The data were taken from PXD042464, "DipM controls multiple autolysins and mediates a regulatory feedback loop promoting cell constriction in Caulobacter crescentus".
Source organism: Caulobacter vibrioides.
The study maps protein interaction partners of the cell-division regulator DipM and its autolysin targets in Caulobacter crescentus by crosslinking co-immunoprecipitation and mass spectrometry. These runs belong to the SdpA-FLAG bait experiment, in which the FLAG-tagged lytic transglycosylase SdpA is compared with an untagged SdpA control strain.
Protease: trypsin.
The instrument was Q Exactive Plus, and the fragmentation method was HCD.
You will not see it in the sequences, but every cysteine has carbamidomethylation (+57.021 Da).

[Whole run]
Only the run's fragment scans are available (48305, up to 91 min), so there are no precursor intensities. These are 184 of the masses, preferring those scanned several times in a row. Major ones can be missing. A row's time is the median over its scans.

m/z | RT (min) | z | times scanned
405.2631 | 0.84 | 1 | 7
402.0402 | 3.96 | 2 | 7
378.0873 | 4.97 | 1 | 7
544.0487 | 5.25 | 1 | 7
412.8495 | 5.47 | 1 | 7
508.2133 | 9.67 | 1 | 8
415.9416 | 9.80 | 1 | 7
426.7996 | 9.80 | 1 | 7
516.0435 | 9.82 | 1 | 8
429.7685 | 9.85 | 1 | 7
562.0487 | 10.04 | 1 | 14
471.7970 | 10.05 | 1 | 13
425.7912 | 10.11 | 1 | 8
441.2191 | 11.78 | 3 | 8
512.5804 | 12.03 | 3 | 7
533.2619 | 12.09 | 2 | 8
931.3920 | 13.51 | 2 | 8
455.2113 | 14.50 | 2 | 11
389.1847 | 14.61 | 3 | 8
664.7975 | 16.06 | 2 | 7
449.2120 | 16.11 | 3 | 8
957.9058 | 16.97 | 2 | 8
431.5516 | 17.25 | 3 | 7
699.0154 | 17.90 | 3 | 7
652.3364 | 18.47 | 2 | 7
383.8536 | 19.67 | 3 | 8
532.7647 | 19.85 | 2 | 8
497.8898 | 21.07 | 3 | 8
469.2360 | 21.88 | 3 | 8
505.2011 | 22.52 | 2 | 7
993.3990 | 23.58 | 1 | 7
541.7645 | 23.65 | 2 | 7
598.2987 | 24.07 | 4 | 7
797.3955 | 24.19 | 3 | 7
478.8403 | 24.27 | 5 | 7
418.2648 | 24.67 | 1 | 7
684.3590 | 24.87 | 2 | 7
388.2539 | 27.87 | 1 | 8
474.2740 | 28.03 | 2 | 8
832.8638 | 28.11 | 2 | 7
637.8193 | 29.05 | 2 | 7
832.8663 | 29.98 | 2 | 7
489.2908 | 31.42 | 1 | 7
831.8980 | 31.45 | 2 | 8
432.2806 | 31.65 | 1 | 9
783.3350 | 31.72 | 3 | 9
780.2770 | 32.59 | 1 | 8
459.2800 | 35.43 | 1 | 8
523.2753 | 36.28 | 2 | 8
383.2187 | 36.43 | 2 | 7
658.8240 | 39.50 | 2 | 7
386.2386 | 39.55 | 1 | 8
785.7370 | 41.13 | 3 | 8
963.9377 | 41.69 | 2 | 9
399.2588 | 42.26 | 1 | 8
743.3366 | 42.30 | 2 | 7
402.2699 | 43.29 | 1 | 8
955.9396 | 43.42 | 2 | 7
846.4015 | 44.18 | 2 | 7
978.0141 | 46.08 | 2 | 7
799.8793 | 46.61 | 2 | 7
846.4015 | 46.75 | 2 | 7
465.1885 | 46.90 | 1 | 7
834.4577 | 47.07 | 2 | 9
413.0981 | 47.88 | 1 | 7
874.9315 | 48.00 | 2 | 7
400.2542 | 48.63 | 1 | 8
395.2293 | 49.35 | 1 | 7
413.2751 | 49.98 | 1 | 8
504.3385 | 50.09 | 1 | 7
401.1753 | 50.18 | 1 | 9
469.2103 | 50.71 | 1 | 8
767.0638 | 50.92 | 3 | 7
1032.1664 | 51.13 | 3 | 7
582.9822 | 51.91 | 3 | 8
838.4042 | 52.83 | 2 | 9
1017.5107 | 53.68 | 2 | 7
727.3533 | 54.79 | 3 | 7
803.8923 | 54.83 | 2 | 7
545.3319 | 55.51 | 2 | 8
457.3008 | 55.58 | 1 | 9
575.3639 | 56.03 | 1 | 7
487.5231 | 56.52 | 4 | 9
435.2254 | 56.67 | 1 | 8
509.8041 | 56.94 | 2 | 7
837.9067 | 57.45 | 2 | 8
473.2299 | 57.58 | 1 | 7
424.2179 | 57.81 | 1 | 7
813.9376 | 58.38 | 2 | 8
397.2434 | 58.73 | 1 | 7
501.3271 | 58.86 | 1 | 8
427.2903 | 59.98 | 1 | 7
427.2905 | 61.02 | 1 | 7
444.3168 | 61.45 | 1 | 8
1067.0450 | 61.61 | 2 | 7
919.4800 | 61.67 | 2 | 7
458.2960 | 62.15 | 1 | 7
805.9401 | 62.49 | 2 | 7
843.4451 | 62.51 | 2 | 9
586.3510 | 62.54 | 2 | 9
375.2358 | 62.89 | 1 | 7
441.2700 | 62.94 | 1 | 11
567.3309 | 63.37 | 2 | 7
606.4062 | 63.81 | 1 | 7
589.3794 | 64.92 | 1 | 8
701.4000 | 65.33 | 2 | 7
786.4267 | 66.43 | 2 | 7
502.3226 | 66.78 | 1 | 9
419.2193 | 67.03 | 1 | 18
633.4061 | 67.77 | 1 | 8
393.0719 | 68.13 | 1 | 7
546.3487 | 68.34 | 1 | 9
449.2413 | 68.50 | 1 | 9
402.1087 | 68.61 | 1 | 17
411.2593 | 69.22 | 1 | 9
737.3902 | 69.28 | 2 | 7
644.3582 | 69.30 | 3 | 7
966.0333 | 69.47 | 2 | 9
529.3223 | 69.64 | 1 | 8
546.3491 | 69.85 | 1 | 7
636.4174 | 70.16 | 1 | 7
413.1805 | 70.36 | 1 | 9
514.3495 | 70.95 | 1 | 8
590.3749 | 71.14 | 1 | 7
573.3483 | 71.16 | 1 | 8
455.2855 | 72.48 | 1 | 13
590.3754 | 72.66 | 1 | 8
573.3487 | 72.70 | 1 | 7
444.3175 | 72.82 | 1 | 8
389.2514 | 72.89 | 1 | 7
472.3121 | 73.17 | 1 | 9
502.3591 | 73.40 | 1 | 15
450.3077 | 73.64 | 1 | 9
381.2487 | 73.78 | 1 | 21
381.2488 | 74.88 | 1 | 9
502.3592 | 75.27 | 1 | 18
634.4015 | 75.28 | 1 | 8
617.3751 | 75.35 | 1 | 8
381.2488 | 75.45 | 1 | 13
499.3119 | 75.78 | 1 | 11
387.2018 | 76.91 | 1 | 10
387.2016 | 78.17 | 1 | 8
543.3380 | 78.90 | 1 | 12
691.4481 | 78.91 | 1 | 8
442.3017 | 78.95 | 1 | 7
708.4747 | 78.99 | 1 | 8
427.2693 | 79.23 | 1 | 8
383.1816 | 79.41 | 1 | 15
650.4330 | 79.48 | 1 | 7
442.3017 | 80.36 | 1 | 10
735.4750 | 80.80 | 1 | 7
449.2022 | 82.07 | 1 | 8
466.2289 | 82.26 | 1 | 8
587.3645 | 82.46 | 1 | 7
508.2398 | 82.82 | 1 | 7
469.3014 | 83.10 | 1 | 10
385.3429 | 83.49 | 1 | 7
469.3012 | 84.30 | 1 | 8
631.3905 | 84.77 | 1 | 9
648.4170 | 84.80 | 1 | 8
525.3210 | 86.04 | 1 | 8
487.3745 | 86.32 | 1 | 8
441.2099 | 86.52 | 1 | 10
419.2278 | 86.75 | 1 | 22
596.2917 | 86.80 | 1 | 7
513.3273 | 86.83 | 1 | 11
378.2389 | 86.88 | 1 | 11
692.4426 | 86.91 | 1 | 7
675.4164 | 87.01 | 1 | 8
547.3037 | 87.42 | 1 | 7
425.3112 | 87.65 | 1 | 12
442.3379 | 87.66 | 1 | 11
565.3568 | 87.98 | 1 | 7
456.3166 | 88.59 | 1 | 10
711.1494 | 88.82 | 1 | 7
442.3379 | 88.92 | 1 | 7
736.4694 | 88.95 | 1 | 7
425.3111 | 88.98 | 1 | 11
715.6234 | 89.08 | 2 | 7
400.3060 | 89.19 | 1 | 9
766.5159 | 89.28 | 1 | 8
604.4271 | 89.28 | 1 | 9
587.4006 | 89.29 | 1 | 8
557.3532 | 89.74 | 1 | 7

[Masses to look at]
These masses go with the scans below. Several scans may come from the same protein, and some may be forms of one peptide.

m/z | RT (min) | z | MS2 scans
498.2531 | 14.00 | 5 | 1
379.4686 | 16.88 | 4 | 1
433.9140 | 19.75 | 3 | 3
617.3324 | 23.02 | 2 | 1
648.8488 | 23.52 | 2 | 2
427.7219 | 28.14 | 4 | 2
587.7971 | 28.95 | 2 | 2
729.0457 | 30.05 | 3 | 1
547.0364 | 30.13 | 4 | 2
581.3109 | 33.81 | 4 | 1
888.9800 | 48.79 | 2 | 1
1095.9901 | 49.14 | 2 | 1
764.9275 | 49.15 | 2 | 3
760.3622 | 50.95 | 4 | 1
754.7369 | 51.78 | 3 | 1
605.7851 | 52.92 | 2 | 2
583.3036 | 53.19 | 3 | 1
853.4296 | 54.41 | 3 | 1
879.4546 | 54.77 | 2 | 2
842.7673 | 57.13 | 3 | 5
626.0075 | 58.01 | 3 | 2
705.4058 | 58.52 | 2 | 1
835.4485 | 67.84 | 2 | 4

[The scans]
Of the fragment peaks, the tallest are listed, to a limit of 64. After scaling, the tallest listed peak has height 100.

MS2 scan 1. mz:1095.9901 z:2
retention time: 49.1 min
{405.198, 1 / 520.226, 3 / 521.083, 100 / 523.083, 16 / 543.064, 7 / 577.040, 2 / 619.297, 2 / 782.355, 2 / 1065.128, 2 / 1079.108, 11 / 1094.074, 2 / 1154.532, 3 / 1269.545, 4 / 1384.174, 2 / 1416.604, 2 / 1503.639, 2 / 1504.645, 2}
Proposed sequence: unidentified

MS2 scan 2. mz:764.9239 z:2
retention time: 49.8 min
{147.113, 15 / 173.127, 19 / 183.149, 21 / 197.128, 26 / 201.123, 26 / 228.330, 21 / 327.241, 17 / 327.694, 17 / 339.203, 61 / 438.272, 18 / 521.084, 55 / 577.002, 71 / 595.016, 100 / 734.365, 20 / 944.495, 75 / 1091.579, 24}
Proposed sequence: VPIQFPIGSESNLK - 90%
Assigned peaks:
147.113	y1+
197.128	b2+
339.203	internal PIQ
438.272	b4+
734.365	y7+
944.495	y9+
1091.579	y10+

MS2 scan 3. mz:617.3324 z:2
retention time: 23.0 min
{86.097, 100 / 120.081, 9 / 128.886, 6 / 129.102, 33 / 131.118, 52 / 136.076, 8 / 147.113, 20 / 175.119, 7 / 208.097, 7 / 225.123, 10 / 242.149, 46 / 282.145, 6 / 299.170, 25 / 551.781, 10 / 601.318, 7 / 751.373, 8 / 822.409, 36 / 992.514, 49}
Proposed sequence: unknown

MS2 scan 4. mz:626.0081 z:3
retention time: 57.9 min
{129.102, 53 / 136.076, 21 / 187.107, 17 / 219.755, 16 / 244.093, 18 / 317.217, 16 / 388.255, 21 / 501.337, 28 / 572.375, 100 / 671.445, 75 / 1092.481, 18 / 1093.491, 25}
Proposed sequence: EDIKEAYAGDIVALAGLK - 90%
Assigned peaks:
129.102	y1-H2O+
136.076	immonium Y
244.093	internal AGD
317.217	y3+
388.255	y4+
501.337	y5+
572.375	y6+
671.445	y7+
1092.481	b10+

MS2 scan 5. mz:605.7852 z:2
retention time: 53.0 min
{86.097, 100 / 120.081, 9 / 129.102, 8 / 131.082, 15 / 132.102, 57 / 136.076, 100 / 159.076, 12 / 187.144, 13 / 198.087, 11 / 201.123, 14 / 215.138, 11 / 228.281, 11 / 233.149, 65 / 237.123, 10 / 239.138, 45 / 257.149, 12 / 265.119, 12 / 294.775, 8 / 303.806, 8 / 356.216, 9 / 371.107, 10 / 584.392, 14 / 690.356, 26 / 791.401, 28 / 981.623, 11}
Proposed sequence: no confident match

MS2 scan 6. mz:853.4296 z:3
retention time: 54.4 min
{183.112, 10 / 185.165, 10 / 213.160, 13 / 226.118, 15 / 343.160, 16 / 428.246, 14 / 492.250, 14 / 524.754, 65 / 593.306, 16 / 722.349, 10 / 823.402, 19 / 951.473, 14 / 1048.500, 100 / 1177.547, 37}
Proposed sequence: VLDGAVTVLDGNAGVEPQTETVW[Dioxidation]R - 40%
Assigned peaks:
185.165	a2+
213.160	b2+
226.118	internal PQ
343.160	internal DGAV
492.250	y3+
524.754	y8++
593.306	y4+
722.349	y5+
823.402	y6+
1048.500	y8+
1177.547	y9+

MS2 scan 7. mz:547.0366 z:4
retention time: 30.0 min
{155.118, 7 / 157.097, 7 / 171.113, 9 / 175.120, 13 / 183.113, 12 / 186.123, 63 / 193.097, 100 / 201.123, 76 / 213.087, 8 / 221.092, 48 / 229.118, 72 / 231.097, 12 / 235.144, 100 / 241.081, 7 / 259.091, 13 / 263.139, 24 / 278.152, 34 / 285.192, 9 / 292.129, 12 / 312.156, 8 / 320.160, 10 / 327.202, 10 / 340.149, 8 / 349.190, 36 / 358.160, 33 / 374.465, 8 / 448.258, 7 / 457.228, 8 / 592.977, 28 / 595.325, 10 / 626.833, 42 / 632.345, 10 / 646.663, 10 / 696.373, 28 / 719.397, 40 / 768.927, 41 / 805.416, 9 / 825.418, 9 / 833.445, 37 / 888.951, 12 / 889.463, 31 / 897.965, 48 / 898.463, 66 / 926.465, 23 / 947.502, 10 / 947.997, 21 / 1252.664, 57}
Proposed sequence: AGYVEEVGKPTKTETFVAMK - 99%
Assigned peaks:
278.152	y2+
285.192	internal VGK
292.129	b3+
320.160	internal GYV
327.202	internal KPT
340.149	internal VEE-H2O
349.190	y3+
358.160	internal VEE
448.258	y4+
457.228	internal VEEV
595.325	y5+
626.833	y11++
696.373	y6+
719.397	y13++
768.927	y14++
825.418	y7+
833.445	y15++
897.965	y16++
898.463	y16++ isotope
926.465	y8+
947.502	y17++
947.997	y17++ isotope
1252.664	y11+

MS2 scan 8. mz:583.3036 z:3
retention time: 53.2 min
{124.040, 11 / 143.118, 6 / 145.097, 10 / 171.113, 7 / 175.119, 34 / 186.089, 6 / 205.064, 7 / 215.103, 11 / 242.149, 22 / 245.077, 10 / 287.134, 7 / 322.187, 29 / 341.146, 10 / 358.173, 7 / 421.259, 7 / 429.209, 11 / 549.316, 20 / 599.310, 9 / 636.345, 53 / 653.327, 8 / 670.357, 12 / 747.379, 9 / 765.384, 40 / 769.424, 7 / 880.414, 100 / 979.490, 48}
Proposed sequence: ATNAAVAAVVDESQVFR - 99%
Assigned peaks:
143.118	internal AV-CO
145.097	a2+
171.113	internal AV
175.119	y1+
186.089	internal NA
215.103	internal VD
242.149	internal AAV
245.077	internal DE
287.134	b3+
322.187	y2+
341.146	b4-NH3+
358.173	b4+
421.259	y3+
429.209	b5+
549.316	y4+
599.310	b7+
636.345	y5+
653.327	b8-NH3+
670.357	b8+
747.379	y6-H2O+
765.384	y6+
769.424	b9+
880.414	y7+
979.490	y8+

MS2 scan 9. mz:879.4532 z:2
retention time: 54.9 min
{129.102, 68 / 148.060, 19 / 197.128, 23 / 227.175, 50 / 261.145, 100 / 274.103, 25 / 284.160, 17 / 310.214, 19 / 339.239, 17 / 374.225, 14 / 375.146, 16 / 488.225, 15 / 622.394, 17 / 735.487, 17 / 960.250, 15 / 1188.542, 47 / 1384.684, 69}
Proposed sequence: TGDTLCDPLKSPVILE - 90%
Assigned peaks:
148.060	y1+
197.128	internal PV
227.175	internal IL
261.145	y2+
274.103	b3+
284.160	internal SPV
310.214	internal PVI
339.239	internal PLK
374.225	y3+
375.146	b4+
622.394	internal PLKSPV
1188.542	b11+
1384.684	b13+

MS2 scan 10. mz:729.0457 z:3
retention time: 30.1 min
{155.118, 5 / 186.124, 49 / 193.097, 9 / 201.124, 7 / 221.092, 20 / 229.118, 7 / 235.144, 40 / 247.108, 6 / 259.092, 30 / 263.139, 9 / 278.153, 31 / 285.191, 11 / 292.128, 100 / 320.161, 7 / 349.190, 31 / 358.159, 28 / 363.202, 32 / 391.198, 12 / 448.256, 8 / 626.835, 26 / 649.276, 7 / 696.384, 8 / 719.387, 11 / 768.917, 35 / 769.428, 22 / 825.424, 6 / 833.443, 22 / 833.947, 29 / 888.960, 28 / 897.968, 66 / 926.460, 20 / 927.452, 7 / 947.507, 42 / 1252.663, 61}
The same neutral mass as scan 7, in a different charge state and at about the same time. Shared peaks include scan 7's y8+, y11+, y11++, y13++, y14++, y15++, y16++ and y17++.
Proposed sequence: AGYVEEVGKPTKTETFVAMK - 99%
Assigned peaks:
186.124	internal GK
193.097	internal GY-CO
201.124	internal VE-CO
221.092	internal GY
229.118	internal VE
235.144	internal YV-CO
259.092	internal EE
263.139	internal YV
278.153	y2+
285.191	internal VGK
292.128	b3+
320.161	internal GYV
349.190	y3+
358.159	internal VEE
363.202	a4+
391.198	b4+
448.256	y4+
626.835	y11++
649.276	b6+
696.384	y6+
719.387	y13++
768.917	y14++
825.424	y7+
833.443	y15++
833.947	y15++ isotope
888.960	y16-H2O++
897.968	y16++
926.460	y8+
947.507	y17++
1252.663	y11+

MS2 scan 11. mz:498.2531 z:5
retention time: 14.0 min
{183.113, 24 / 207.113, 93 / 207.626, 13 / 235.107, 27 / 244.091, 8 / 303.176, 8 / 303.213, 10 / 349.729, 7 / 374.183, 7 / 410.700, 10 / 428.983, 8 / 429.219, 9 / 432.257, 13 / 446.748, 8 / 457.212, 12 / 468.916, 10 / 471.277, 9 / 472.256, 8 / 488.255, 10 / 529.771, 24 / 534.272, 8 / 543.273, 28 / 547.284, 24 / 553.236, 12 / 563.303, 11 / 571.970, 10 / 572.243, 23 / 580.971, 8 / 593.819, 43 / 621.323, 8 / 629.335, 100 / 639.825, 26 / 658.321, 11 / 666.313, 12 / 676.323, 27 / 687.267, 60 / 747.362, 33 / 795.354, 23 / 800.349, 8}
Proposed sequence: not identified

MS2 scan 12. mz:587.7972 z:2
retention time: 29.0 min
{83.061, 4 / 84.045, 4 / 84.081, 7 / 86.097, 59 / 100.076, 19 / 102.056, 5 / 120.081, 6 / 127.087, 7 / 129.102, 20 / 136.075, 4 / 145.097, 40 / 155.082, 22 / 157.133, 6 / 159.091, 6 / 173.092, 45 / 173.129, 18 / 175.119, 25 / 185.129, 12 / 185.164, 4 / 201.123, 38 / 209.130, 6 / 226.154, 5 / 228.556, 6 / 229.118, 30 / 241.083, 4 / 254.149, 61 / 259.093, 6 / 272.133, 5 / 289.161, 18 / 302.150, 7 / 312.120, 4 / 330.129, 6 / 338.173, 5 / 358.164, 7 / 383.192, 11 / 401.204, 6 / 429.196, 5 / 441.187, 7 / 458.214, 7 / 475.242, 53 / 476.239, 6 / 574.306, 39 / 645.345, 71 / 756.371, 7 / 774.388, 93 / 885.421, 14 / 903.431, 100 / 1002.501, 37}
Proposed sequence: ATVEEAVWNR - 99%
Assigned peaks:
84.045	immonium E-H2O
102.056	immonium E
145.097	a2+
155.082	b2-H2O+
159.091	immonium W
173.092	b2+
173.129	internal TV-CO
175.119	y1+
201.123	internal TV
229.118	internal VE
241.083	internal EE-H2O
254.149	b3-H2O+
259.093	internal EE
272.133	y2-NH3+
289.161	y2+
312.120	internal EEA-H2O
330.129	internal EEA
358.164	internal VEE
383.192	b4-H2O+
401.204	b4+
429.196	internal VEEA
458.214	y3-NH3+
475.242	y3+
574.306	y4+
645.345	y5+
774.388	y6+
885.421	y7-H2O+
903.431	y7+
1002.501	y8+

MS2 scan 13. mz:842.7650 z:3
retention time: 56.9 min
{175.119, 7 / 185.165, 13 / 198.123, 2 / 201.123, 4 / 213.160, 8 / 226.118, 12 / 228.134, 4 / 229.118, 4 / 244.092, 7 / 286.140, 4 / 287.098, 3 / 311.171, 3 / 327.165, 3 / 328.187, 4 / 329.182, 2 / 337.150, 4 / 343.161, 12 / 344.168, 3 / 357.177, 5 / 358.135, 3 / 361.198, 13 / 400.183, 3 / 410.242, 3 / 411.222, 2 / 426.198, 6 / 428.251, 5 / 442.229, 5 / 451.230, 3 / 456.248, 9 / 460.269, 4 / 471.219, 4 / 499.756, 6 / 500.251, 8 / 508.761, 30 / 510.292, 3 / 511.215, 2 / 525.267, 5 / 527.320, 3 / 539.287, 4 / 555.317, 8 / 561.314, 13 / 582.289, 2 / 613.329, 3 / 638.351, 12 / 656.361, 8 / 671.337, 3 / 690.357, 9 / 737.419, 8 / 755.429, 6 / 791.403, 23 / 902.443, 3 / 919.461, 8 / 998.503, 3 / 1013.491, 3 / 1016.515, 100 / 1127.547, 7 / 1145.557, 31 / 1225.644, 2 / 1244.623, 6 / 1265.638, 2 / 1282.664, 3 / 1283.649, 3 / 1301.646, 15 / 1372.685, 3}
Proposed sequence: VLDGAVTVLDGNAGVEPQTETVWR - 99%
Assigned peaks:
175.119	y1+
185.165	a2+
198.123	internal PQ-CO
201.123	internal VT
213.160	b2+
226.118	internal PQ
228.134	internal GAV
229.118	internal LD
244.092	internal DGA
286.140	internal LDG
287.098	internal DGN
327.165	internal PQT
328.187	b3+
329.182	internal GAVT
343.161	internal DGAV
344.168	y2-NH3+
357.177	internal LDGA
358.135	internal DGNA
361.198	y2+
400.183	internal LDGN
428.251	a5+
451.230	y7-H2O++
456.248	b5+
460.269	y3+
499.756	y8-H2O++
500.251	y8-NH3++
508.761	y8++
527.320	a6+
555.317	b6+
561.314	y4+
638.351	b7-H2O+
656.361	b7+
690.357	y5+
737.419	b8-H2O+
755.429	b8+
791.403	y6+
902.443	y7-NH3+
919.461	y7+
998.503	y8-H2O+
1016.515	y8+
1127.547	y9-H2O+
1145.557	y9+
1225.644	b13+
1244.623	y10+
1265.638	b14-NH3+
1282.664	b14+
1301.646	y11+
1372.685	y12+

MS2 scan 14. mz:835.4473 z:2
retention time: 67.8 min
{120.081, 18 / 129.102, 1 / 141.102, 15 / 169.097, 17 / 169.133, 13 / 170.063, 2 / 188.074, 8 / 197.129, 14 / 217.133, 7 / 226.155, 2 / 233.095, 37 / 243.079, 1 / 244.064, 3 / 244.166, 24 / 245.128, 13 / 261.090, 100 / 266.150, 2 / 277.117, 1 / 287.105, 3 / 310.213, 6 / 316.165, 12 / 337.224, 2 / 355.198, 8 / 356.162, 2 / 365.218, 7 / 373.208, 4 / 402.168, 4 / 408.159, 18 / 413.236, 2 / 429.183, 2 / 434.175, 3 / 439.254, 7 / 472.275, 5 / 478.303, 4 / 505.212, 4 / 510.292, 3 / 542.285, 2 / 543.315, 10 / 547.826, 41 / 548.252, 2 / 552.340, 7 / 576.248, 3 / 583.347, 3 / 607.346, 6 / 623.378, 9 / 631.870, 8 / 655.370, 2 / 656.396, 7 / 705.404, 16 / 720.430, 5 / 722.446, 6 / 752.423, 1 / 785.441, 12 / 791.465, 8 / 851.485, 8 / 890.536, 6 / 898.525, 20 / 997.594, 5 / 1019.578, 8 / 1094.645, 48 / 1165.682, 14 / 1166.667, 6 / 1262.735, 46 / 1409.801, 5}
Proposed sequence: MEFPAPVIEIAVEPK - 99%
Assigned peaks:
120.081	immonium F
129.102	y1-H2O+
141.102	internal PA-CO
169.097	internal PA
169.133	internal PV-CO
197.129	internal PV
217.133	internal FP-CO
226.155	y2-H2O+
233.095	a2+
243.079	b2-H2O+
244.166	y2+
245.128	internal FP
261.090	b2+
266.150	internal PAP
277.117	internal EF
310.213	internal PVI
316.165	internal FPA
355.198	y3-H2O+
365.218	internal PAPV
373.208	y3+
408.159	b3+
439.254	internal PVIE
472.275	y4+
478.303	internal PAPVI
505.212	b4+
543.315	y5+
547.826	y10++
548.252	a5+
552.340	internal PVIEI
576.248	b5+
583.347	y11++
607.346	internal PAPVIE
623.378	internal PVIEIA
631.870	y12++
656.396	y6+
705.404	y13++
785.441	y7+
898.525	y8+
997.594	y9+
1094.645	y10+
1165.682	y11+
1262.735	y12+
1409.801	y13+

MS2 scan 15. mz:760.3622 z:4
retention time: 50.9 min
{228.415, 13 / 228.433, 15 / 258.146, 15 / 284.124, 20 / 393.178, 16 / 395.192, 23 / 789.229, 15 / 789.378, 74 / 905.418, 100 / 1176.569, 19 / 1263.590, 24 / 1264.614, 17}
Proposed sequence: MKAVVWDNDGLGASYRDEEIPADLMDK - 60%
Assigned peaks:
284.124	internal PAD
393.178	y3+
395.192	y7++
789.378	y7+
905.418	y16++

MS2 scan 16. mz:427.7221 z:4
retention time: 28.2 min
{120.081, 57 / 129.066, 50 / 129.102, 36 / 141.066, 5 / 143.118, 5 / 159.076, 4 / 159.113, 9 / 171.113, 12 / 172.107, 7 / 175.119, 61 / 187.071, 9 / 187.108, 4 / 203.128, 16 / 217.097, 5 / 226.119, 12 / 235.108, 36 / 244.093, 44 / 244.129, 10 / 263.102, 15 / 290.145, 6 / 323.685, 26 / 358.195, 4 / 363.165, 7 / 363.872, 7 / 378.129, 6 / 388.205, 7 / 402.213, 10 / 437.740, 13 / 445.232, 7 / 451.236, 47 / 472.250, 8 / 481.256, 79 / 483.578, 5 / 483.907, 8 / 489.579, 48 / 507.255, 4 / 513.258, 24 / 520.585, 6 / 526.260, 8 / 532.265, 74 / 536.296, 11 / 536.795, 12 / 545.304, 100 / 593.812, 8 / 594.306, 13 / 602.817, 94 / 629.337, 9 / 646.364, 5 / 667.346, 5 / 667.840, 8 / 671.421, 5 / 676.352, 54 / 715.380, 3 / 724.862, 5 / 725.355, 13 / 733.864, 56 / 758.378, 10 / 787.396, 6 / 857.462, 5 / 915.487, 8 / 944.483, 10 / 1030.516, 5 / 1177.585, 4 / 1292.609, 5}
Proposed sequence: IGADFDKSVESIRDR - 99%
Assigned peaks:
120.081	immonium F
129.066	internal GA
143.118	a2+
159.076	internal AD-CO
159.113	internal SV-CO
171.113	b2+
175.119	y1+
187.071	internal AD
187.108	internal SV
235.108	internal DF-CO
244.093	internal GAD
244.129	internal DK
263.102	internal DF
290.145	y2+
323.685	y5++
363.872	y9+++
378.129	internal DFD
388.205	y6++
402.213	y10+++
437.740	y7++
451.236	y11+++
472.250	y8-H2O++
481.256	y8++
489.579	y12+++
513.258	y13+++
532.265	y14+++
536.296	y9-H2O++
536.795	y9-NH3++
545.304	y9++
593.812	y10-H2O++
594.306	y10-NH3++
602.817	y10++
629.337	y5-NH3+
646.364	y5+
667.346	y11-H2O++
667.840	y11-NH3++
676.352	y11++
724.862	y12-H2O++
725.355	y12-NH3++
733.864	y12++
758.378	y6-NH3+
944.483	y8-NH3+

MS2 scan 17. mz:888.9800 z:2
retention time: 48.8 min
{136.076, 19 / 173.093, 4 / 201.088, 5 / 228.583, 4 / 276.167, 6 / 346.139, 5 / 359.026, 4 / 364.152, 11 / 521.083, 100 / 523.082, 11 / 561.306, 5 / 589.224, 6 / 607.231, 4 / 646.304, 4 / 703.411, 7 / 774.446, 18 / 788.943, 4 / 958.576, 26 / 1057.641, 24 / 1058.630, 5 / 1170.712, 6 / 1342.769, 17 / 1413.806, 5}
Proposed sequence: EAYAGDIVALAGLKETR - 99%
Assigned peaks:
136.076	immonium Y
173.093	a2+
201.088	b2+
276.167	y2+
346.139	b3-H2O+
364.152	b3+
589.224	b6-H2O+
607.231	b6+
703.411	y6+
774.446	y7+
788.943	y15++
958.576	y9+
1057.641	y10+
1170.712	y11+
1342.769	y13+
1413.806	y14+

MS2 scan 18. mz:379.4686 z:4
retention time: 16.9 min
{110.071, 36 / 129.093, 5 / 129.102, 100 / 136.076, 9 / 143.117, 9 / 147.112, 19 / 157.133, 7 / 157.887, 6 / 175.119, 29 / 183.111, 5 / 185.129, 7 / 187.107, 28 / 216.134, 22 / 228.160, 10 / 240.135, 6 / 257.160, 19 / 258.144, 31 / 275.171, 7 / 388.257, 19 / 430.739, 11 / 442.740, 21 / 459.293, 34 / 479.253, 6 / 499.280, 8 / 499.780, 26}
Proposed sequence: SKADQEKLGVALQK - 90%
Assigned peaks:
129.102	y1-H2O+
147.112	y1+
216.134	b2+
257.160	y2-H2O+
258.144	y2-NH3+
275.171	y2+
388.257	y3+
459.293	y4+
479.253	b9++

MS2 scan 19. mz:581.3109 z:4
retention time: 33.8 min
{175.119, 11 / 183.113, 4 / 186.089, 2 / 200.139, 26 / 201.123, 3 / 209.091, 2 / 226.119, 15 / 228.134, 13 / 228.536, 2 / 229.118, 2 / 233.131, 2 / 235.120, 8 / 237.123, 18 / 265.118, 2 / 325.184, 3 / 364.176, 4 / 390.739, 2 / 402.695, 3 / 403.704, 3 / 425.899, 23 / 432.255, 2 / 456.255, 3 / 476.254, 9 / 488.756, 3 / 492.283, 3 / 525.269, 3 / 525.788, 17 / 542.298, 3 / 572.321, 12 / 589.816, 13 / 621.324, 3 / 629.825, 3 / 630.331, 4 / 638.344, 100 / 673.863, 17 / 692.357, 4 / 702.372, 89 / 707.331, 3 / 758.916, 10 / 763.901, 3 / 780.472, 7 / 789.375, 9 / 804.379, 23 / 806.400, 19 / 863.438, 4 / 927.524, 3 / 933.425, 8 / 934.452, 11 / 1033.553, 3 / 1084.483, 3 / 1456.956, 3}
Proposed sequence: TYKVEANIGAPQVAYRESLGR - 99%
Assigned peaks:
175.119	y1+
183.113	internal SL-H2O
186.089	internal AN
200.139	internal NI-CO
201.123	internal SL
226.119	internal PQ
228.134	internal NI
229.118	internal VE
237.123	a2+
265.118	b2+
325.184	internal PQV
403.704	b7++
425.899	y11+++
432.255	y4+
476.254	y8++
488.756	b9++
492.283	b4+
525.788	y9++
589.816	y10++
621.324	b5+
629.825	y11-NH3++
630.331	y11-NH3++ isotope
638.344	y11++
673.863	y12++
692.357	b6+
702.372	y13++
758.916	y14++
789.375	b7-NH3+
806.400	b7+
863.438	y7-NH3+

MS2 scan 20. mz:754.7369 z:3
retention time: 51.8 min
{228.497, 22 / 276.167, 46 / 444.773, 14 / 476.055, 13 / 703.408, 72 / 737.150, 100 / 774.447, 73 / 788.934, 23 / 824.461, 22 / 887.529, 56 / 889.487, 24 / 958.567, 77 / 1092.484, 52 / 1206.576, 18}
Relative to scan 4, the neutral mass is about 386.19 Da heavier. Recurring here: that scan's b10+. Moved by the same mass: scan 4's y3+ to 703.408 (y6+ here), y4+ to 774.447 (y7+ here), y5+ to 887.529 (y8+ here), y6+ to 958.567 (y9+ here).
Proposed sequence: EDIKEAYAGDIVALAGLKETR - 90%
Assigned peaks:
276.167	y2+
703.408	y6+
774.447	y7+
788.934	y15++
824.461	y16++
887.529	y8+
958.567	y9+
1092.484	b10+

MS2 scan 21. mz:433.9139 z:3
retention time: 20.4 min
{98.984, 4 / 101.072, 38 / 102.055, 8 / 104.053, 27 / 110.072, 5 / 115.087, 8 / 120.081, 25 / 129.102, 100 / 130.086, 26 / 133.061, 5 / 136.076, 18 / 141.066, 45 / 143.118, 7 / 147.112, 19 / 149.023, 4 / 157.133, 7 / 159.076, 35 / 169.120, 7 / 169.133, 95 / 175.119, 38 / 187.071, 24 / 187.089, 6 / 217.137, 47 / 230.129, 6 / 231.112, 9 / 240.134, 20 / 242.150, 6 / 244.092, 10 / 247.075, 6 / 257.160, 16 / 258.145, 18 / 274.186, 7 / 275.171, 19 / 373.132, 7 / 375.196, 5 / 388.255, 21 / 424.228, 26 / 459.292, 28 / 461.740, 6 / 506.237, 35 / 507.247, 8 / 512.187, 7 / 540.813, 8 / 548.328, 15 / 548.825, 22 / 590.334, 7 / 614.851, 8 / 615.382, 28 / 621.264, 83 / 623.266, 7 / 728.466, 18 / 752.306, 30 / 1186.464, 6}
Relative to scan 18, this peptide measures about 215.13 Da lighter. Recurring here: that scan's y1+, y2+, y3+ and y4+.
Proposed sequence: ADQEKLGVALQK - 99%
Assigned peaks:
101.072	immonium Q
102.055	immonium E
129.102	y1-H2O+
130.086	y1-NH3+
147.112	y1+
159.076	a2+
187.071	b2+
257.160	y2-H2O+
258.145	y2-NH3+
275.171	y2+
373.132	internal DQE
388.255	y3+
459.292	y4+
548.328	y10-H2O++
548.825	y10-NH3++
614.851	y11++
615.382	y6+
728.466	y7+
Apparently also in the isolation window: LMDMAER, charge 2, m/z 433.20; its peaks: y1+ 175.119, y3+ 375.196, y4+ 506.237, y5+ 621.264, y6+ 752.306

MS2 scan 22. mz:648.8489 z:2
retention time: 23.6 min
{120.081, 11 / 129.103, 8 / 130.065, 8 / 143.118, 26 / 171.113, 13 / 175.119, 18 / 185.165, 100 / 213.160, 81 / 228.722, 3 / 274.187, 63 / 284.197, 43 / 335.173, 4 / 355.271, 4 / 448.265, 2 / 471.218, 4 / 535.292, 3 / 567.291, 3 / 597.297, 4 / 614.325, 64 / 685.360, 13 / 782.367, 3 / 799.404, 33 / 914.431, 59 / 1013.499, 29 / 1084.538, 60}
Proposed sequence: LVAVDNAPQDVR - 99%
Assigned peaks:
143.118	internal VA-CO
171.113	internal VA
175.119	y1+
185.165	a2+
213.160	b2+
274.187	y2+
284.197	b3+
597.297	y5-NH3+
614.325	y5+
685.360	y6+
799.404	y7+
914.431	y8+
1013.499	y9+
1084.538	y10+

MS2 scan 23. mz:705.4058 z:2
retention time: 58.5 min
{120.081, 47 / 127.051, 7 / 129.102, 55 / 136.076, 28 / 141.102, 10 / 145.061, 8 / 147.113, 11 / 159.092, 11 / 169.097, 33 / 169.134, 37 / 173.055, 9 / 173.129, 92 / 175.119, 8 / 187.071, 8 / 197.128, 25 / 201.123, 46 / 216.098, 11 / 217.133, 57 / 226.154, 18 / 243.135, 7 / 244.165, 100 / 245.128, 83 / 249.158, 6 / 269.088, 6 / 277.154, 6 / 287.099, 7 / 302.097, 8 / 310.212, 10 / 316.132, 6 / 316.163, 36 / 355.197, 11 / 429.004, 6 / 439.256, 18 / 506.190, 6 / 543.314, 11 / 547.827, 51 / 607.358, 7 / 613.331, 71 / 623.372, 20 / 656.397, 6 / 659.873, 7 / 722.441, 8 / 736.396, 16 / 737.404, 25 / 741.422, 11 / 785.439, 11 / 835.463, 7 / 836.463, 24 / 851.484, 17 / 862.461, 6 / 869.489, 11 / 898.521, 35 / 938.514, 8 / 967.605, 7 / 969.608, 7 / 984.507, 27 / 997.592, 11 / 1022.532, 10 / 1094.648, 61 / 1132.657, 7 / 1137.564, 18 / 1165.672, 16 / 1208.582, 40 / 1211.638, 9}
Against scan 14, the neutral mass is about 260.08 Da lighter. Shared peaks include scan 14's y5+, y6+, y7+, y8+, y9+, y10+, y10++ and y11+. Moved by the same mass: scan 14's b4+ to 245.128 (b2+ here), b5+ to 316.163 (b3+ here).
Proposed sequence: FPAPVIEIAVEPK - 99%
Assigned peaks:
120.081	immonium F
129.102	y1-H2O+
141.102	internal PA-CO
147.113	y1+
169.097	internal PA
169.134	internal PV-CO
197.128	internal PV
217.133	a2+
226.154	y2-H2O+
243.135	internal IE
244.165	y2+
245.128	b2+
310.212	internal PVI
316.163	b3+
355.197	y3-H2O+
439.256	internal PVIE
543.314	y5+
547.827	y10++
607.358	b6-H2O+
623.372	internal PVIEIA
656.397	y6+
736.396	b7-H2O+
785.439	y7+
898.521	y8+
997.592	y9+
1094.648	y10+
1165.672	y11+

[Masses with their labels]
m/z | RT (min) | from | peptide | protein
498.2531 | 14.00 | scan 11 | unlabelled | -
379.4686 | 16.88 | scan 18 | SKADQEKLGVALQK | fusA
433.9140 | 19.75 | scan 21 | ADQEKLGVALQK | fusA
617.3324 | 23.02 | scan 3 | unlabelled | -
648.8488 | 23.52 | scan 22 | LVAVDNAPQDVR | cheD
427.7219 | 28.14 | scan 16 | IGADFDKSVESIRDR | fusA
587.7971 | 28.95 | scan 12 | ATVEEAVWNR | zwf
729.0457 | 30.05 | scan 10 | AGYVEEVGKPTKTETFVAMK | zwf
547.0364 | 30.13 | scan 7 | AGYVEEVGKPTKTETFVAMK | zwf
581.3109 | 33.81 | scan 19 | TYKVEANIGAPQVAYRESLGR | fusA
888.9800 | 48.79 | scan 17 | EAYAGDIVALAGLKETR | fusA
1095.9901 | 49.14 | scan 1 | unlabelled | -
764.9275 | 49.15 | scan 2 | VPIQFPIGSESNLK | fusA
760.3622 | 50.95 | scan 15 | MKAVVWDNDGLGASYRDEEIPADLMDK (uncertain) | fusA, if the peptide is right
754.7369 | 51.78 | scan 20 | EDIKEAYAGDIVALAGLKETR | fusA
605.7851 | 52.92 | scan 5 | unlabelled | -
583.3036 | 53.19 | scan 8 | ATNAAVAAVVDESQVFR | zwf
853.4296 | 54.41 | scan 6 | VLDGAVTVLDGNAGVEPQTETVW[Dioxidation]R (only a guess) | fusA, if the peptide is right
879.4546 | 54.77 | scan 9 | TGDTLCDPLKSPVILE | fusA
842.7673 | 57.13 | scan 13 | VLDGAVTVLDGNAGVEPQTETVWR | fusA
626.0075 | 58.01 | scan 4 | EDIKEAYAGDIVALAGLK | fusA
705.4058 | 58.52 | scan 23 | FPAPVIEIAVEPK | fusA
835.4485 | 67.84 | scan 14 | MEFPAPVIEIAVEPK | fusA

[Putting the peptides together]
- Scans 2, 4, 9, 13, 14, 16, 17, 18, 19, 20, 21 and 23: 12 peptides of Elongation factor G (fusA, B8H414). These scans cover residues 98-121, 140-154, 160-173, 364-400, 402-430 and 469-489 of its 692 residues. Scans 6 and 15 may belong here too.
- Scans 7, 8, 10 and 12: 3 peptides of Glucose-6-phosphate 1-dehydrogenase (zwf, A0A0H3C940). These scans cover residues 73-82, 158-174 and 299-318 of its 487 residues.